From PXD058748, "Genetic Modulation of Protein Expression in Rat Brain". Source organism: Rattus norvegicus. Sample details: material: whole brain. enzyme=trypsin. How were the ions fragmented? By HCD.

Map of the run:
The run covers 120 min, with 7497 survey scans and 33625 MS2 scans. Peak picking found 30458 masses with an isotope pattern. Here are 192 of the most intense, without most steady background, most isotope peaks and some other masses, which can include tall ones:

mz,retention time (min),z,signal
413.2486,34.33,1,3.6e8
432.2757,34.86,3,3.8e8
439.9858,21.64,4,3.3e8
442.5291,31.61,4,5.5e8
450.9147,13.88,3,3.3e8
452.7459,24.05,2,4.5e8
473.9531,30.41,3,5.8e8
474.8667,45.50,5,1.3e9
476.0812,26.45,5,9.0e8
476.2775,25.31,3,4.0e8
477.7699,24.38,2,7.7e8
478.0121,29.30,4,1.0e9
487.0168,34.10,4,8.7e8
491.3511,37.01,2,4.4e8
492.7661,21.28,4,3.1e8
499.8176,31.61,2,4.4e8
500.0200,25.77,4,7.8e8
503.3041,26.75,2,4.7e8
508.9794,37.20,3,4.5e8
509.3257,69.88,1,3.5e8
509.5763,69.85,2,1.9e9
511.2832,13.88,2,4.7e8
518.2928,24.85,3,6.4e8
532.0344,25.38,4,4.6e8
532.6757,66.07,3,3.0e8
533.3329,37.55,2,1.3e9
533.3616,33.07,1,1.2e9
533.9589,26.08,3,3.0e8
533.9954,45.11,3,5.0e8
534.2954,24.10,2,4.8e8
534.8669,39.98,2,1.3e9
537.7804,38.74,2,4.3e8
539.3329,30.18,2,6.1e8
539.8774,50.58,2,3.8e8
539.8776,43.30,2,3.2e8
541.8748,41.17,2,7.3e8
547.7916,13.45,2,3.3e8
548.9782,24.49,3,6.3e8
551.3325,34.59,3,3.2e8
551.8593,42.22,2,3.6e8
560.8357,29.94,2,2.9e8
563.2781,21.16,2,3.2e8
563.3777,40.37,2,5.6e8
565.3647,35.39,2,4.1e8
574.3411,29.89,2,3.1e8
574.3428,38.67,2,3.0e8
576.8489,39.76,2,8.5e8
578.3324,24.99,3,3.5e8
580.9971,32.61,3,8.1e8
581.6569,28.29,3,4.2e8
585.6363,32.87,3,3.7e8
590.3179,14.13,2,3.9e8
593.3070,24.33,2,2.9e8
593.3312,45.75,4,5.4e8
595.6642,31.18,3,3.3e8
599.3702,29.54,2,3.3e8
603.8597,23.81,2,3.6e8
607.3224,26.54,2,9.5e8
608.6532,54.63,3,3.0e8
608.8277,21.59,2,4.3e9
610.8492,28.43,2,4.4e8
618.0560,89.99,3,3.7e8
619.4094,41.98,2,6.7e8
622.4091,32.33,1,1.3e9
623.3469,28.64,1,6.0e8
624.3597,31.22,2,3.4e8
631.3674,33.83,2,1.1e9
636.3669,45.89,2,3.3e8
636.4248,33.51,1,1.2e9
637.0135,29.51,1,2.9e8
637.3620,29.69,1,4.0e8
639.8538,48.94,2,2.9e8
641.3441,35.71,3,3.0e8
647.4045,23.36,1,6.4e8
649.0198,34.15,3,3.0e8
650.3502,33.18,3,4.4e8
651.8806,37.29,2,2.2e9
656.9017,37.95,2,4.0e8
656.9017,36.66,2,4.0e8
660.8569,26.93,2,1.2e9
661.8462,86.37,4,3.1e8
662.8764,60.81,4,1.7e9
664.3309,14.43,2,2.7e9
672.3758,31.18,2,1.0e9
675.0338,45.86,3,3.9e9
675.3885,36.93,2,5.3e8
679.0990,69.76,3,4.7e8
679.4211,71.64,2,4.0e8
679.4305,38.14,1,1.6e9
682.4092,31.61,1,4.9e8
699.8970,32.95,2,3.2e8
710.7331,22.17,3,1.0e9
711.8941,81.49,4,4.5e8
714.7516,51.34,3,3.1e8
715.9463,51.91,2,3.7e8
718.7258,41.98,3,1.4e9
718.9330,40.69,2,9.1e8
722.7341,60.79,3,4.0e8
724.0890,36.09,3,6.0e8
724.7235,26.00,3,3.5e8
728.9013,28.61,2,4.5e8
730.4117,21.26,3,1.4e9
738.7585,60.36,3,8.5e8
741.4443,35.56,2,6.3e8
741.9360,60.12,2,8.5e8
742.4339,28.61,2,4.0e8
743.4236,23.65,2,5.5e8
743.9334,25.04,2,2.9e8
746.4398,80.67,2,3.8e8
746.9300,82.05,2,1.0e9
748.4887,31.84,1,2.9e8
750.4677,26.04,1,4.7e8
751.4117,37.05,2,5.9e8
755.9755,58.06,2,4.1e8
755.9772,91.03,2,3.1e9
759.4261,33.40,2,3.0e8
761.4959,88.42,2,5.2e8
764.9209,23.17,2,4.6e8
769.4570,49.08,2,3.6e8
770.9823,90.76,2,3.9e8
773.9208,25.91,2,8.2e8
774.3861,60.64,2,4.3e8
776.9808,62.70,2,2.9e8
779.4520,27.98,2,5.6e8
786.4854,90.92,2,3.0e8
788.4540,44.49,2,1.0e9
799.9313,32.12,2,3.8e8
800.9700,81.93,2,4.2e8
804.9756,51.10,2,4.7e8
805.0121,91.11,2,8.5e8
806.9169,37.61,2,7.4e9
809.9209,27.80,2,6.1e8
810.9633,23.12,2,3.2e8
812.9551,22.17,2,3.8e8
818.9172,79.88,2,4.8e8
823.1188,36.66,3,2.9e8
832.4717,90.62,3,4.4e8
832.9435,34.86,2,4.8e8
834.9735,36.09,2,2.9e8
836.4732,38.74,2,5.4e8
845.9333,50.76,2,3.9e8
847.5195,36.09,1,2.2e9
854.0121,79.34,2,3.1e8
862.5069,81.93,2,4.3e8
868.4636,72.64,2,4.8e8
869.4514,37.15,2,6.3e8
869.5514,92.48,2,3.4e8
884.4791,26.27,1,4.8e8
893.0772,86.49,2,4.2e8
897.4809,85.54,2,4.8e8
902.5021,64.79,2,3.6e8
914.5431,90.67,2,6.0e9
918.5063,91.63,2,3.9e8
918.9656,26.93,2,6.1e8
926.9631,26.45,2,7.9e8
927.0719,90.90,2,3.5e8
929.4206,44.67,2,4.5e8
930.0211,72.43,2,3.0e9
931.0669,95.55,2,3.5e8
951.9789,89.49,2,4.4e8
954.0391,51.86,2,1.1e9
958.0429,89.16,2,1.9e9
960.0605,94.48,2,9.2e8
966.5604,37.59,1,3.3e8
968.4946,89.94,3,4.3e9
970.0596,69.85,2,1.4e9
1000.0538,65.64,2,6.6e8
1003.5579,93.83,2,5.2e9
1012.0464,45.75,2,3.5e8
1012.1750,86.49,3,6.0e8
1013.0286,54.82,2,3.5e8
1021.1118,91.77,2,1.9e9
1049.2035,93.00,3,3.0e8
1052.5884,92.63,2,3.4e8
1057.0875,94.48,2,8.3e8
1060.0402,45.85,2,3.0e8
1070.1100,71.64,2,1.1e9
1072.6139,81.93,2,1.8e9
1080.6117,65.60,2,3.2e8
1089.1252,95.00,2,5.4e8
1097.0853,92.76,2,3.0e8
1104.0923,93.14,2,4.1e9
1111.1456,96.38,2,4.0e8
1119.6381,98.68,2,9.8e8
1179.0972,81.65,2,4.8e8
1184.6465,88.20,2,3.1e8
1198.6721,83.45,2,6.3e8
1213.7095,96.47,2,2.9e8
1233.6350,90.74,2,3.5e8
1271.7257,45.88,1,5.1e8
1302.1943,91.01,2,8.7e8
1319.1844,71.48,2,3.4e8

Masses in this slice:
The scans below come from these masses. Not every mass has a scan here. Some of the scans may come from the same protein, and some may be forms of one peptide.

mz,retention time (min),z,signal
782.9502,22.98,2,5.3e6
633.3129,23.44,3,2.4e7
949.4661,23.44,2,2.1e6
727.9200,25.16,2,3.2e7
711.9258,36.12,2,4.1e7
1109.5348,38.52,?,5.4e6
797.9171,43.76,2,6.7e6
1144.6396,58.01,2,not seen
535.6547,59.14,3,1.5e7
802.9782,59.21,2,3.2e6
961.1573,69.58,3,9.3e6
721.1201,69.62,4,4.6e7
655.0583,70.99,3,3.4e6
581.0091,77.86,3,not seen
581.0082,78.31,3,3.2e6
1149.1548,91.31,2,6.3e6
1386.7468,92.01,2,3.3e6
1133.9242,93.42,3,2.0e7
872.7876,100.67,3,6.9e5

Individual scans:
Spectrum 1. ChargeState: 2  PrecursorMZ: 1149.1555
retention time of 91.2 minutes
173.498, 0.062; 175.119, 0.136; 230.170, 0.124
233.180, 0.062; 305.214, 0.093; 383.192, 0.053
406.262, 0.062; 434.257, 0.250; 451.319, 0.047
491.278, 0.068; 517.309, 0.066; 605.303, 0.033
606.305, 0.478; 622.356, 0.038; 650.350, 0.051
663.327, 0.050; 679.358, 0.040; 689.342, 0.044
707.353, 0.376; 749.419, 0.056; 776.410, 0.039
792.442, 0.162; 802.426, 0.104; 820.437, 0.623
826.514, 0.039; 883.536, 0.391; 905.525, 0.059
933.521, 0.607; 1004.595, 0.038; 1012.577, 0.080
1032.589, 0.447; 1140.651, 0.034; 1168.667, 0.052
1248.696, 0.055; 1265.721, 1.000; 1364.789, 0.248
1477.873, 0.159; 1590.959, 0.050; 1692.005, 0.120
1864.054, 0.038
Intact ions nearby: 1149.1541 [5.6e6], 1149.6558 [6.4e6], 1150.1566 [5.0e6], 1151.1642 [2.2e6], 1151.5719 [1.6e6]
Ranked matches:
1. (tmtpro)-EGDTIIVPGVEGPIVTQIR, almost certain
From: Eukaryotic translation initiation factor 5B (Eif5b, B2GUV7)
Matched peaks:
mz,ion
175.119,y1
305.214,cleaved tag
383.192,int. PGVE
406.262,a1
434.257,b1
491.278,b2
517.309,y4
606.305,b3
679.358,a4
689.342,b4-H2O
707.353,b4
792.442,a5
802.426,b5-H2O
820.437,b5
826.514,y7
883.536,y8
905.525,a6
933.521,b6
1004.595,a7
1012.577,y9
1032.589,b7
1140.651,precursor-NH3++
1168.667,y11
1248.696,y12-NH3
1265.721,y12
1364.789,y13
1477.873,y14
1590.959,y15
1692.005,y16
1864.054,y18

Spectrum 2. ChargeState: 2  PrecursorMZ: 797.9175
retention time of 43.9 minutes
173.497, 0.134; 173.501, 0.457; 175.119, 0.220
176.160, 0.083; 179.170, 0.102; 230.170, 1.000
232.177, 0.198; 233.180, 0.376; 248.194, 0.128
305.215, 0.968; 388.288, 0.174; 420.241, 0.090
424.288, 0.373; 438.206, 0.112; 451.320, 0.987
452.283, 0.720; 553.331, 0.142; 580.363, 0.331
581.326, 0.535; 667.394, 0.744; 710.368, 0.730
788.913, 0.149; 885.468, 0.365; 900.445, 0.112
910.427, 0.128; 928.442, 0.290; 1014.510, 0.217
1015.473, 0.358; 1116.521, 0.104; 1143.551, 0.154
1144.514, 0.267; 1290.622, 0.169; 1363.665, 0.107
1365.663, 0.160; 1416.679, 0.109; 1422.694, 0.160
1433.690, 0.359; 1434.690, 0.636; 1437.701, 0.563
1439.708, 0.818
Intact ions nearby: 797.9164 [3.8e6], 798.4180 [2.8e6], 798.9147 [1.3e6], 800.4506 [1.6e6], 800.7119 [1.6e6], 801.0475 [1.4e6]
Ranked matches:
1. (tmtpro)-FEESMSEK(tmtpro), almost certain
From: Golgi apparatus protein 1 (Glg1, Q62638)
Matched peaks:
mz,ion
305.215,cleaved tag
424.288,a1
451.320,y1
452.283,b1
553.331,a2
580.363,y2
581.326,b2
667.394,y3
710.368,b3
788.913,precursor-H2O++
885.468,y5
900.445,a5
910.427,b5-H2O
928.442,b5
1014.510,y6
1015.473,b6
1116.521,a7
1143.551,y7
1144.514,b7

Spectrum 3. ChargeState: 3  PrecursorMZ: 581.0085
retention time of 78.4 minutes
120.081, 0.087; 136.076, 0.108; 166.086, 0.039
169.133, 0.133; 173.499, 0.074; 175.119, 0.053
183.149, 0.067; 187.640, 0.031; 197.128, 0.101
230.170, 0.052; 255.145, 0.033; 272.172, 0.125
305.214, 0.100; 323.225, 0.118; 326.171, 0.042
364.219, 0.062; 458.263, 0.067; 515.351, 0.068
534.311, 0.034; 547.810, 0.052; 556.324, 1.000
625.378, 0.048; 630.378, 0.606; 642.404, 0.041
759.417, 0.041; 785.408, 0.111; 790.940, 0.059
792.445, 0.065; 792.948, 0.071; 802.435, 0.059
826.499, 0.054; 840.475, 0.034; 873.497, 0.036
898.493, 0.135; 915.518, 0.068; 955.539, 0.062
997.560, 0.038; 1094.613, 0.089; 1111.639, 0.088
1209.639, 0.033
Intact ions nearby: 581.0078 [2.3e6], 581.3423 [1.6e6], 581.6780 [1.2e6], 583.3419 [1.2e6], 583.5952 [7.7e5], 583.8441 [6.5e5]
Ranked matches:
1. (tmtpro)-PLDPVLC(cam)TLRPR, highly likely
Matched peaks:
mz,ion
169.133,int. PV-CO
175.119,y1
197.128,int. PV
255.145,y2-NH3
272.172,y2
305.214,cleaved tag
326.171,int. LDP
458.263,y7++
515.351,b2
547.810,y9-NH3++
556.324,y9++
625.378,y5-NH3
630.378,b3
642.404,y5
785.408,y6-NH3
802.435,y6
826.499,b5
898.493,y7-NH3
915.518,y7
997.560,y8-NH3
1094.613,y9-NH3
1111.639,y9
1209.639,y10-NH3

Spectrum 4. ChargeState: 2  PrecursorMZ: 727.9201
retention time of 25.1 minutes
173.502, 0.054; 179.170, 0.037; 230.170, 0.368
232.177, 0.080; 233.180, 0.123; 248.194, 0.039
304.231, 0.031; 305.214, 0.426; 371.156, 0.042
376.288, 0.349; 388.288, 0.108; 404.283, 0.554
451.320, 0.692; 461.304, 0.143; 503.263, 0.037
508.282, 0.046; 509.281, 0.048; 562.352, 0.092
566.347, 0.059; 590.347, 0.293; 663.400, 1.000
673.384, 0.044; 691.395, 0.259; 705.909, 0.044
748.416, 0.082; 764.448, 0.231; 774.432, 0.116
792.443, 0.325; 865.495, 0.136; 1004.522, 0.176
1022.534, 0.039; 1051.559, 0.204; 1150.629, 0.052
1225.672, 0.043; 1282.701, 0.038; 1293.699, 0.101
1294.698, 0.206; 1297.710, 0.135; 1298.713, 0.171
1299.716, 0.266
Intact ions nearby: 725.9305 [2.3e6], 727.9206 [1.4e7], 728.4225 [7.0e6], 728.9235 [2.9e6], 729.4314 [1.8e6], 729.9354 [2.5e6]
Ranked matches:
1. (tmtpro)-VGETTPDK(tmtpro), almost certain
From: NADH dehydrogenase [ubiquinone] flavoprotein 2, mitochondrial (Ndufv2, P19234)
Matched peaks:
mz,ion
305.214,cleaved tag
376.288,a1
404.283,b1
451.320,y1
461.304,b2
562.352,a3
566.347,y2
590.347,b3
663.400,y3
673.384,b4-H2O
691.395,b4
764.448,y4
774.432,b5-H2O
792.443,b5
865.495,y5
1004.522,b7
1051.559,y7

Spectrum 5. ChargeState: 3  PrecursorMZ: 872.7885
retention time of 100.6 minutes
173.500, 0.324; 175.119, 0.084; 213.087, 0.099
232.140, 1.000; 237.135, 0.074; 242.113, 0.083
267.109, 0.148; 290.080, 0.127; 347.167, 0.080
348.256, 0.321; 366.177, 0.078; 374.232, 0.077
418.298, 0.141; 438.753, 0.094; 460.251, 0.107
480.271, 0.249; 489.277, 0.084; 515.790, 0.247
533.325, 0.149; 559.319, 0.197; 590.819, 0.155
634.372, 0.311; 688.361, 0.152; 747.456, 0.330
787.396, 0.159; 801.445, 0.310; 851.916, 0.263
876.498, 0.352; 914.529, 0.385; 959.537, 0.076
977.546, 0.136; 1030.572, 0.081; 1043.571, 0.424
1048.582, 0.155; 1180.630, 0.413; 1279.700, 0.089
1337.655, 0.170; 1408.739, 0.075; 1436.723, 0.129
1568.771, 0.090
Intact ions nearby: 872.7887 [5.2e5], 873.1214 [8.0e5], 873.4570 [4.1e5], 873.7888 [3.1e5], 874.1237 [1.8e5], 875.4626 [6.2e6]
Ranked matches:
1. (tmtpro)-LDTLETAC(cam)EVHEILEVLDGR, almost certain
From: Coiled-coil and C2 domain-containing protein 1A (Cc2d1a, Q66HA5)
Matched peaks:
mz,ion
175.119,y1
232.140,y2
237.135,int. VH
267.109,int. HE
290.080,int. C(cam)E
347.167,y3
366.177,int. EVH
418.298,b1
460.251,y4
533.325,b2
559.319,y5
590.819,y10++
634.372,b3
688.361,y6
747.456,b4
787.396,b11++
801.445,y7
851.916,b12++
876.498,b5
914.529,y8
959.537,b6-H2O
977.546,b6
1030.572,b7-H2O
1043.571,y9
1048.582,b7
1180.630,y10
1279.700,y11
1337.655,b9
1408.739,y12
1436.723,b10
1568.771,y13

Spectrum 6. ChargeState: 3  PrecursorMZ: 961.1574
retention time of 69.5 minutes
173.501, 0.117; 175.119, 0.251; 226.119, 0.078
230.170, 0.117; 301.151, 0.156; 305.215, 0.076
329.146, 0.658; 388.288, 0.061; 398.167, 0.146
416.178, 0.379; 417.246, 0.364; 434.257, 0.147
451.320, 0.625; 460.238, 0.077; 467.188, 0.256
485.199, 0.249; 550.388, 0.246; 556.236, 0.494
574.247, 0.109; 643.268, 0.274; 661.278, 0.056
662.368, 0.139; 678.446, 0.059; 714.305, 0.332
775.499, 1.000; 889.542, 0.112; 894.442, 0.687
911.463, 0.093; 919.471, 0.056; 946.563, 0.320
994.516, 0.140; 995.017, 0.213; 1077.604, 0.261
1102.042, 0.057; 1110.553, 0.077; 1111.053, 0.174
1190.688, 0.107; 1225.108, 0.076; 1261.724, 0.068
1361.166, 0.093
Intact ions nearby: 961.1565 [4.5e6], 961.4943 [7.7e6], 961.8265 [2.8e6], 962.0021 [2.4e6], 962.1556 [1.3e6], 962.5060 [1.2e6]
Ranked matches:
1. (tmtpro)-EIDQEAAVEVSQLRDPQHDLER, highly likely
From: Cytochrome b-c1 complex subunit Rieske, mitochondrial (Uqcrfs1, P20788)
Matched peaks:
mz,ion
175.119,y1
305.215,cleaved tag
329.146,int. QEA
417.246,y3
434.257,b1
662.368,b3
894.442,y7
919.471,b5
994.516,b15++
995.017,b15++ 13C
1102.042,y19-NH3++
1110.553,y19++
1111.053,y19++ 13C

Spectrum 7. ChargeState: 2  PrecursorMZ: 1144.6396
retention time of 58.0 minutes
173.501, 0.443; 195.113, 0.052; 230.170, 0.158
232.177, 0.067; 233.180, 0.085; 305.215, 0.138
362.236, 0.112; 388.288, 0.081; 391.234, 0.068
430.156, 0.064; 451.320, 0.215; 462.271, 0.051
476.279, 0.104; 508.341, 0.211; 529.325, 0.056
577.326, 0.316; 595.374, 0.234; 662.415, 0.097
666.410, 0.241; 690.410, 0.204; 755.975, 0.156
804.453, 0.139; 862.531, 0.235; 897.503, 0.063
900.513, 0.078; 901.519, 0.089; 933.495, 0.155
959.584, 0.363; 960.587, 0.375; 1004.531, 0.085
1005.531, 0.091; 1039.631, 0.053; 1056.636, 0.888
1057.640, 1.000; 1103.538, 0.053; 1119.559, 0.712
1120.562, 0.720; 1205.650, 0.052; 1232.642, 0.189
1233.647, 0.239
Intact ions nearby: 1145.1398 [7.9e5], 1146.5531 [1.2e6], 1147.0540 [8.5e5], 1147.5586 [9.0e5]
Ranked matches:
1. (tmtpro)-GNTINEADIPPPVASGK(tmtpro), almost certain
From: Coiled-coil and C2 domain-containing protein 1A (Cc2d1a, Q66HA5)
Matched peaks:
mz,ion
195.113,int. PP
305.215,cleaved tag
362.236,b1
391.234,int. PPPV
430.156,int. NEAD
451.320,y1
462.271,int. PPPVA
476.279,b2
508.341,y2
577.326,b3
595.374,y3
662.415,a4
666.410,y4
690.410,b4
804.453,b5
862.531,y6
933.495,b6
959.584,y7
960.587,y7 13C
1004.531,b7
1005.531,b7 13C
1056.636,y8
1057.640,y8 13C
1119.559,b8
1120.562,b8 13C
1232.642,b9
1233.647,b9 13C

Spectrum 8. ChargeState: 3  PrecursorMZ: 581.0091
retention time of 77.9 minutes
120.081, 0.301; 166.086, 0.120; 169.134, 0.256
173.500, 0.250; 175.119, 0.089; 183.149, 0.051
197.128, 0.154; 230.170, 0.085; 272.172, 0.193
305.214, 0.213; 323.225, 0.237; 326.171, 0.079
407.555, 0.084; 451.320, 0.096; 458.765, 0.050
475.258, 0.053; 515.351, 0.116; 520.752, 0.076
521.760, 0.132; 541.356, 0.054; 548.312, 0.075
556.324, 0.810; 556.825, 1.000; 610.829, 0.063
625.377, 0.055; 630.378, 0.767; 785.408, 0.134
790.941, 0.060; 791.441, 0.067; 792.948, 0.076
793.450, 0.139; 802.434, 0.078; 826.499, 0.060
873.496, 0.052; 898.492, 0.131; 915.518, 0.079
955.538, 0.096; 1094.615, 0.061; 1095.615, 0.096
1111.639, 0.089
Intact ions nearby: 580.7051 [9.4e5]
Same precursor as scan 3. Recurring here: that scan's b3, b5, y1, y2, y6, y7, y9 and y9++.
Ranked matches:
1. (tmtpro)-PLDPVLC(cam)TLRPR, highly likely
Matched peaks:
mz,ion
169.134,int. PV-CO
175.119,y1
197.128,int. PV
272.172,y2
305.214,cleaved tag
326.171,int. LDP
515.351,b2
541.356,y4
556.324,y9++
556.825,y9++ 13C
625.377,y5-NH3
630.378,b3
785.408,y6-NH3
802.434,y6
826.499,b5
898.492,y7-NH3
915.518,y7
1094.615,y9-NH3
1111.639,y9

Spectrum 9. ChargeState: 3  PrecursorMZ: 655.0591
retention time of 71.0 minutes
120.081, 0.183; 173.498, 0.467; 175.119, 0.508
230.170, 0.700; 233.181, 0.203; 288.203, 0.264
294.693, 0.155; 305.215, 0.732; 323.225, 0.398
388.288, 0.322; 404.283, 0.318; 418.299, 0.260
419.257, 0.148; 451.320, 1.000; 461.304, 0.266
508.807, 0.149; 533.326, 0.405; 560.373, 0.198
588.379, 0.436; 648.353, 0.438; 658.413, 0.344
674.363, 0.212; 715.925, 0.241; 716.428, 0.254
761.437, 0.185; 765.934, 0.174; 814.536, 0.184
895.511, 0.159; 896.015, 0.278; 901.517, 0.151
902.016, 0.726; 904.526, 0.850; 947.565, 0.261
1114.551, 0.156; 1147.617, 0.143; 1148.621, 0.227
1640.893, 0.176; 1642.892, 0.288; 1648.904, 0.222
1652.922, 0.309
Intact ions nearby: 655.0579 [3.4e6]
Ranked matches:
1. (tmtpro)-LDDLVRPYVHK(tmtpro), almost certain
From: Splicing factor 3B subunit 1 (Sf3b1, G3V7T6)
Matched peaks:
mz,ion
294.693,y2++
305.215,cleaved tag
418.299,b1
451.320,y1
508.807,b6++
533.326,b2
588.379,y2
648.353,b3
658.413,y8++
715.925,y9++
716.428,y9++ 13C
761.437,b4
947.565,y5

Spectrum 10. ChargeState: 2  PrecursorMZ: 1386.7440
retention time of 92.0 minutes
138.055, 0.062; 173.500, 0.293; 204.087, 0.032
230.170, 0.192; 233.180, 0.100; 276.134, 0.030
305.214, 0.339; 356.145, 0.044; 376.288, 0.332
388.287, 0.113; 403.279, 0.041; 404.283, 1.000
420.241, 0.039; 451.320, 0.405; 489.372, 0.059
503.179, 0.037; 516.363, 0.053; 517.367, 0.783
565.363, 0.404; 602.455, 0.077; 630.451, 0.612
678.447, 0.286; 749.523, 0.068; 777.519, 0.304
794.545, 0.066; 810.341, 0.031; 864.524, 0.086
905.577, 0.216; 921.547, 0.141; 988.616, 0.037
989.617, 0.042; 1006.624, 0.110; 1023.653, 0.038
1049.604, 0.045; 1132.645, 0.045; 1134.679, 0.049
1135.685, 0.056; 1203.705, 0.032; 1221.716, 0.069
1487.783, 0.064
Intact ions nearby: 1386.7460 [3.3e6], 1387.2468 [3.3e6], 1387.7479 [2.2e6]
Ranked matches:
1. (tmtpro)-VLLFQTQSPEEM(ox)QGWINK(tmtpro), almost certain
From: Pleckstrin and Sec7 domain containing 3 (Psd3, A0A8I5Y8H6)
Matched peaks:
mz,ion
276.134,int. FQ
305.214,cleaved tag
356.145,int. PEE
376.288,a1
404.283,b1
451.320,y1
489.372,a2
503.179,int. PEEM(ox)
517.367,b2
565.363,y2
602.455,a3
630.451,b3
678.447,y3
749.523,a4
777.519,b4
864.524,y4
905.577,b5
921.547,y5
988.616,b6-H2O
989.617,b6-H2O 13C
1006.624,b6
1049.604,y6
1132.645,y7-CH4SO
1134.679,b7
1135.685,b7 13C
1203.705,b8-H2O
1221.716,b8
1487.783,y10-CH4SO

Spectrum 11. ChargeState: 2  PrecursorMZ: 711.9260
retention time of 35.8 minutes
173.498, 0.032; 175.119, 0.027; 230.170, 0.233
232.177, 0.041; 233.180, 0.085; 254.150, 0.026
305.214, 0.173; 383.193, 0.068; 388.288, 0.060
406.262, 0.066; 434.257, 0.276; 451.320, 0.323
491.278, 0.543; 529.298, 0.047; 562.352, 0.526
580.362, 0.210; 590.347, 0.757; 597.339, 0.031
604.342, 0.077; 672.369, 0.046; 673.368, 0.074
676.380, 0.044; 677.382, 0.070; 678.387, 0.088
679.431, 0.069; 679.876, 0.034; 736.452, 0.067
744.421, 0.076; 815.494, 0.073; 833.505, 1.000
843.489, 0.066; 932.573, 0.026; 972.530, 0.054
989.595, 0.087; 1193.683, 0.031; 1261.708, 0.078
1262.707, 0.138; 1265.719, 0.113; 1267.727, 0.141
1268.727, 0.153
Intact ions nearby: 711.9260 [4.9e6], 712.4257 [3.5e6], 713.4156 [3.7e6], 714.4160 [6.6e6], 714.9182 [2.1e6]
Ranked matches:
1. (tmtpro)-EGVPGVEK(tmtpro), almost certain
From: AP-3 complex subunit delta-1 (Ap3d1, F7F0K5)
Matched peaks:
mz,ion
254.150,int. GVP
305.214,cleaved tag
383.193,int. PGVE
406.262,a1
434.257,b1
451.320,y1
491.278,b2
562.352,a3
580.362,y2
590.347,b3
679.431,y3
736.452,y4
744.421,b5
815.494,y5-H2O
833.505,y5
843.489,b6
932.573,y6
972.530,b7
989.595,y7

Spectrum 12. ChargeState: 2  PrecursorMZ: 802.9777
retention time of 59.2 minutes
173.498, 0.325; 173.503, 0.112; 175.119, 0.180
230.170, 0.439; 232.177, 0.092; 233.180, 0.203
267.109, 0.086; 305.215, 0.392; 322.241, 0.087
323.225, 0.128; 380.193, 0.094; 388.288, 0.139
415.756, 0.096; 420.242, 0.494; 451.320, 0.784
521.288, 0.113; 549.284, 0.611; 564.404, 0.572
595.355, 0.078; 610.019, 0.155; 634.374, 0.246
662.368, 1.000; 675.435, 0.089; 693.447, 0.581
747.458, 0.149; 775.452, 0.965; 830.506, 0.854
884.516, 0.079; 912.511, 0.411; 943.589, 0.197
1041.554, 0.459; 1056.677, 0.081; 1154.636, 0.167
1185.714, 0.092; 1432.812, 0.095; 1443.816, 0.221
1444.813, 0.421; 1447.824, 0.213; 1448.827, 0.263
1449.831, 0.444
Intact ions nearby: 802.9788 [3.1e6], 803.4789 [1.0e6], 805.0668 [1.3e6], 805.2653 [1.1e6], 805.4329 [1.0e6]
Ranked matches:
1. (tmtpro)-DELIHELK(tmtpro), almost certain
From: Eukaryotic translation initiation factor 5B (Eif5b, B2GUV7)
Matched peaks:
mz,ion
267.109,int. HE
305.215,cleaved tag
380.193,int. IHE
415.756,y4++
420.242,b1
451.320,y1
549.284,b2
564.404,y2
634.374,a3
662.368,b3
675.435,y3-H2O
693.447,y3
747.458,a4
775.452,b4
830.506,y4
884.516,a5
912.511,b5
943.589,y5
1041.554,b6
1056.677,y6
1154.636,b7
1185.714,y7

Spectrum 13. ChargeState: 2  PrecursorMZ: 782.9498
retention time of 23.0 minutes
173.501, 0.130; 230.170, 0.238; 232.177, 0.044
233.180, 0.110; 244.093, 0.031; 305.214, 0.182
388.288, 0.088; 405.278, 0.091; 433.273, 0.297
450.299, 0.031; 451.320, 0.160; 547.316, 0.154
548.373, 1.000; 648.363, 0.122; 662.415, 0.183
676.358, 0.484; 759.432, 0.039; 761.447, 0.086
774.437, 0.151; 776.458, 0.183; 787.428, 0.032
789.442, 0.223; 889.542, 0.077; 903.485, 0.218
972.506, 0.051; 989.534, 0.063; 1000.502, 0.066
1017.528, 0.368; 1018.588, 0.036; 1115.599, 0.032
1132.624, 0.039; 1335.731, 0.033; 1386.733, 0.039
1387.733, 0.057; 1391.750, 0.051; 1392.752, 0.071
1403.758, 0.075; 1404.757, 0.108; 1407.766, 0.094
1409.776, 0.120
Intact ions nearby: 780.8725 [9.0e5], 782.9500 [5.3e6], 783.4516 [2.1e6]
Ranked matches:
1. (tmtpro)-QNEINNPK(tmtpro), almost certain
From: Splicing factor 3A subunit 1 (Sf3a1, D3ZQM0)
Matched peaks:
mz,ion
244.093,int. NE
305.214,cleaved tag
405.278,a1
433.273,b1
451.320,y1
547.316,b2
548.373,y2
648.363,a3
662.415,y3
676.358,b3
759.432,y4-NH3
761.447,a4
774.437,precursor-NH3++
776.458,y4
789.442,b4
889.542,y5
903.485,b5
989.534,a6
1000.502,b6-NH3
1017.528,b6
1018.588,y6
1115.599,y7-NH3
1132.624,y7

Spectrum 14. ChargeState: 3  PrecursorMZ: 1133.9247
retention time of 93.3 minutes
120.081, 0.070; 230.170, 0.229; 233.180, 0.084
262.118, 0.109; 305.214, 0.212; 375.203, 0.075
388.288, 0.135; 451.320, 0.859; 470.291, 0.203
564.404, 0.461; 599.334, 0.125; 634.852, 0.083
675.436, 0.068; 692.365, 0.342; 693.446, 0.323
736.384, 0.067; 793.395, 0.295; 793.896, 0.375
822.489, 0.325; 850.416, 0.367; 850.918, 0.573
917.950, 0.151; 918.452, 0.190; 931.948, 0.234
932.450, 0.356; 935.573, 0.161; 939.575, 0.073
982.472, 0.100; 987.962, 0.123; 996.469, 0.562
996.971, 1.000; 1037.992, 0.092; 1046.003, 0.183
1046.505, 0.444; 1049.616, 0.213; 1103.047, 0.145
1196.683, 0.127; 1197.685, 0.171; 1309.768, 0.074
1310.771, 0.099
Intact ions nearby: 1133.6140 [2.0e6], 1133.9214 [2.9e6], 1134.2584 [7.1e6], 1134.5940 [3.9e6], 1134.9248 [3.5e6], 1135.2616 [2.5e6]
Ranked matches:
1. (tmtpro)-SK(tmtpro)DEEADSDNYEVLFNLEELK(tmtpro), almost certain
From: Prolyl endopeptidase-like (Prepl, Q5HZA6)
Matched peaks:
mz,ion
120.081,imm(F)
262.118,int. FN
305.214,cleaved tag
375.203,int. LFN
451.320,y1
470.291,b3++
564.404,y2
599.334,b5++
634.852,b6++
675.436,y3-H2O
692.365,b7++
693.446,y3
793.395,b9++
793.896,b9++ 13C
822.489,y4
850.416,b10++
850.918,b10++ 13C
931.948,b11++
932.450,b11++ 13C
935.573,y5
939.575,b3
987.962,b12-NH3++
996.469,b12++
996.971,b12++ 13C
1046.003,b13++
1046.505,b13++ 13C
1049.616,y6
1196.683,y7
1197.685,y7 13C
1309.768,y8
1310.771,y8 13C

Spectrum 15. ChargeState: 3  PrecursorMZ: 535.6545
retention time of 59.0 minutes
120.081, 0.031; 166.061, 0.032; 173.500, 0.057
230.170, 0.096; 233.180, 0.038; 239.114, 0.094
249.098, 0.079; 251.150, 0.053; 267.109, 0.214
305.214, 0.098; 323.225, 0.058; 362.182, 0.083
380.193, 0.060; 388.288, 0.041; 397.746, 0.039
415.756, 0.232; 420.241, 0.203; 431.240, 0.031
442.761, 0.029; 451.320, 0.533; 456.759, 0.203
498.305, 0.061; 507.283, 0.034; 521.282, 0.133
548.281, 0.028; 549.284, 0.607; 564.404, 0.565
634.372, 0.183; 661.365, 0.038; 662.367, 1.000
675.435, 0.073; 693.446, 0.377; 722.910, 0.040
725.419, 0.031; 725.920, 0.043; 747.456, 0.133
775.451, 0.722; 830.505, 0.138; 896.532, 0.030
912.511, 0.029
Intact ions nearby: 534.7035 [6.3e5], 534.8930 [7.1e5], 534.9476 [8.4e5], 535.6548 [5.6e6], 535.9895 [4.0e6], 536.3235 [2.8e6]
Same neutral mass as scan 12, in a different charge state and at about the same time. Recurring here: scan 12's b3, b4, b5, y1, y2, y3, y4 and y4++.
Ranked matches:
1. (tmtpro)-DELIHELK(tmtpro), almost certain
From: Eukaryotic translation initiation factor 5B (Eif5b, B2GUV7)
Matched peaks:
mz,ion
239.114,int. HE-CO
249.098,int. HE-H2O
251.150,int. IH
267.109,int. HE
305.214,cleaved tag
362.182,int. IHE-H2O
380.193,int. IHE
415.756,y4++
420.241,b1
451.320,y1
456.759,b5++
521.282,b6++
549.284,b2
564.404,y2
634.372,a3
662.367,b3
675.435,y3-H2O
693.446,y3
747.456,a4
775.451,b4
830.505,y4
912.511,b5

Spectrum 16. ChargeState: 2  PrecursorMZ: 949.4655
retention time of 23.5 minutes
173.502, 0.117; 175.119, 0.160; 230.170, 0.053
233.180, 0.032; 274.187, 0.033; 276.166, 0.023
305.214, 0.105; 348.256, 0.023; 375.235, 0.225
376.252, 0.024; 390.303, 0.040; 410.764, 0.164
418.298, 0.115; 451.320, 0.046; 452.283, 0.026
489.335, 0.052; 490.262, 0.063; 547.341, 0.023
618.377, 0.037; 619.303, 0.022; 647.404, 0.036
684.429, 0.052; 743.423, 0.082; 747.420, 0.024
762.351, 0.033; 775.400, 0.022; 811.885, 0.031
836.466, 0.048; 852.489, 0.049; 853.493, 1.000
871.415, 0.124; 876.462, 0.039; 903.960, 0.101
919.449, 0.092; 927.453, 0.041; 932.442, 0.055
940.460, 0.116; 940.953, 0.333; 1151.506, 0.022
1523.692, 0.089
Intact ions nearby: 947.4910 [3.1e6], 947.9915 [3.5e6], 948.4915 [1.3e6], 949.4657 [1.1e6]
Ranked matches:
1. (tmtpro)-LAEEESC(cam)REDVTR, almost certain
From: Golgi apparatus protein 1 (Glg1, Q62638)
Matched peaks:
mz,ion
175.119,y1
276.166,y2
305.214,cleaved tag
375.235,y3
390.303,a1
418.298,b1
489.335,b2
490.262,y4
618.377,b3
619.303,y5
747.420,b4
762.351,b10++
775.400,y6
811.885,b11++
876.462,b5
940.460,precursor-H2O++
940.953,precursor-NH3++
1151.506,y9
1523.692,b10

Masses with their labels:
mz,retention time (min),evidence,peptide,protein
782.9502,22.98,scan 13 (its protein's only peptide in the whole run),(tmtpro)-QNEINNPK(tmtpro),Sf3a1 (rests on one peptide)
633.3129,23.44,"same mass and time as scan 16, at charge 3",(tmtpro)-LAEEESC(cam)REDVTR,Glg1
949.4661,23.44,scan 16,(tmtpro)-LAEEESC(cam)REDVTR,Glg1
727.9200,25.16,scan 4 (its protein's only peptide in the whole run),(tmtpro)-VGETTPDK(tmtpro),Ndufv2 (rests on one peptide)
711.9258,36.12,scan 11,(tmtpro)-EGVPGVEK(tmtpro),Ap3d1
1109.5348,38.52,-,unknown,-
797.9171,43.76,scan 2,(tmtpro)-FEESMSEK(tmtpro),Glg1
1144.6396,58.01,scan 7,(tmtpro)-GNTINEADIPPPVASGK(tmtpro),Cc2d1a
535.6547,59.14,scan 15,(tmtpro)-DELIHELK(tmtpro),Eif5b
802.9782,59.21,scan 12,(tmtpro)-DELIHELK(tmtpro),Eif5b
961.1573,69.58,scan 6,(tmtpro)-EIDQEAAVEVSQLRDPQHDLER,Uqcrfs1
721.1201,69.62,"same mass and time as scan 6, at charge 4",(tmtpro)-EIDQEAAVEVSQLRDPQHDLER,Uqcrfs1
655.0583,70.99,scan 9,(tmtpro)-LDDLVRPYVHK(tmtpro),Sf3b1
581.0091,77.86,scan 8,(tmtpro)-PLDPVLC(cam)TLRPR,-
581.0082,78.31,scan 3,(tmtpro)-PLDPVLC(cam)TLRPR,-
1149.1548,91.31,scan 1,(tmtpro)-EGDTIIVPGVEGPIVTQIR,Eif5b
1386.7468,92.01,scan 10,(tmtpro)-VLLFQTQSPEEM(ox)QGWINK(tmtpro),Psd3
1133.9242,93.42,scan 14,(tmtpro)-SK(tmtpro)DEEADSDNYEVLFNLEELK(tmtpro),Prepl
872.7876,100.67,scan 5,(tmtpro)-LDTLETAC(cam)EVHEILEVLDGR,Cc2d1a

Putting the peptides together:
- Scans 1, 12 and 15: 2 peptides of Eukaryotic translation initiation factor 5B (Eif5b, B2GUV7). These scans cover residues 880-898 and 957-964 of its 1216 residues.
- Scans 2 and 16: 2 peptides of Golgi apparatus protein 1 (Glg1, Q62638). These scans cover residues 104-116 and 335-342 of its 1171 residues.
- Scans 5 and 7: 2 peptides of Coiled-coil and C2 domain-containing protein 1A (Cc2d1a, Q66HA5). These scans cover residues 181-197 and 749-768 of its 941 residues.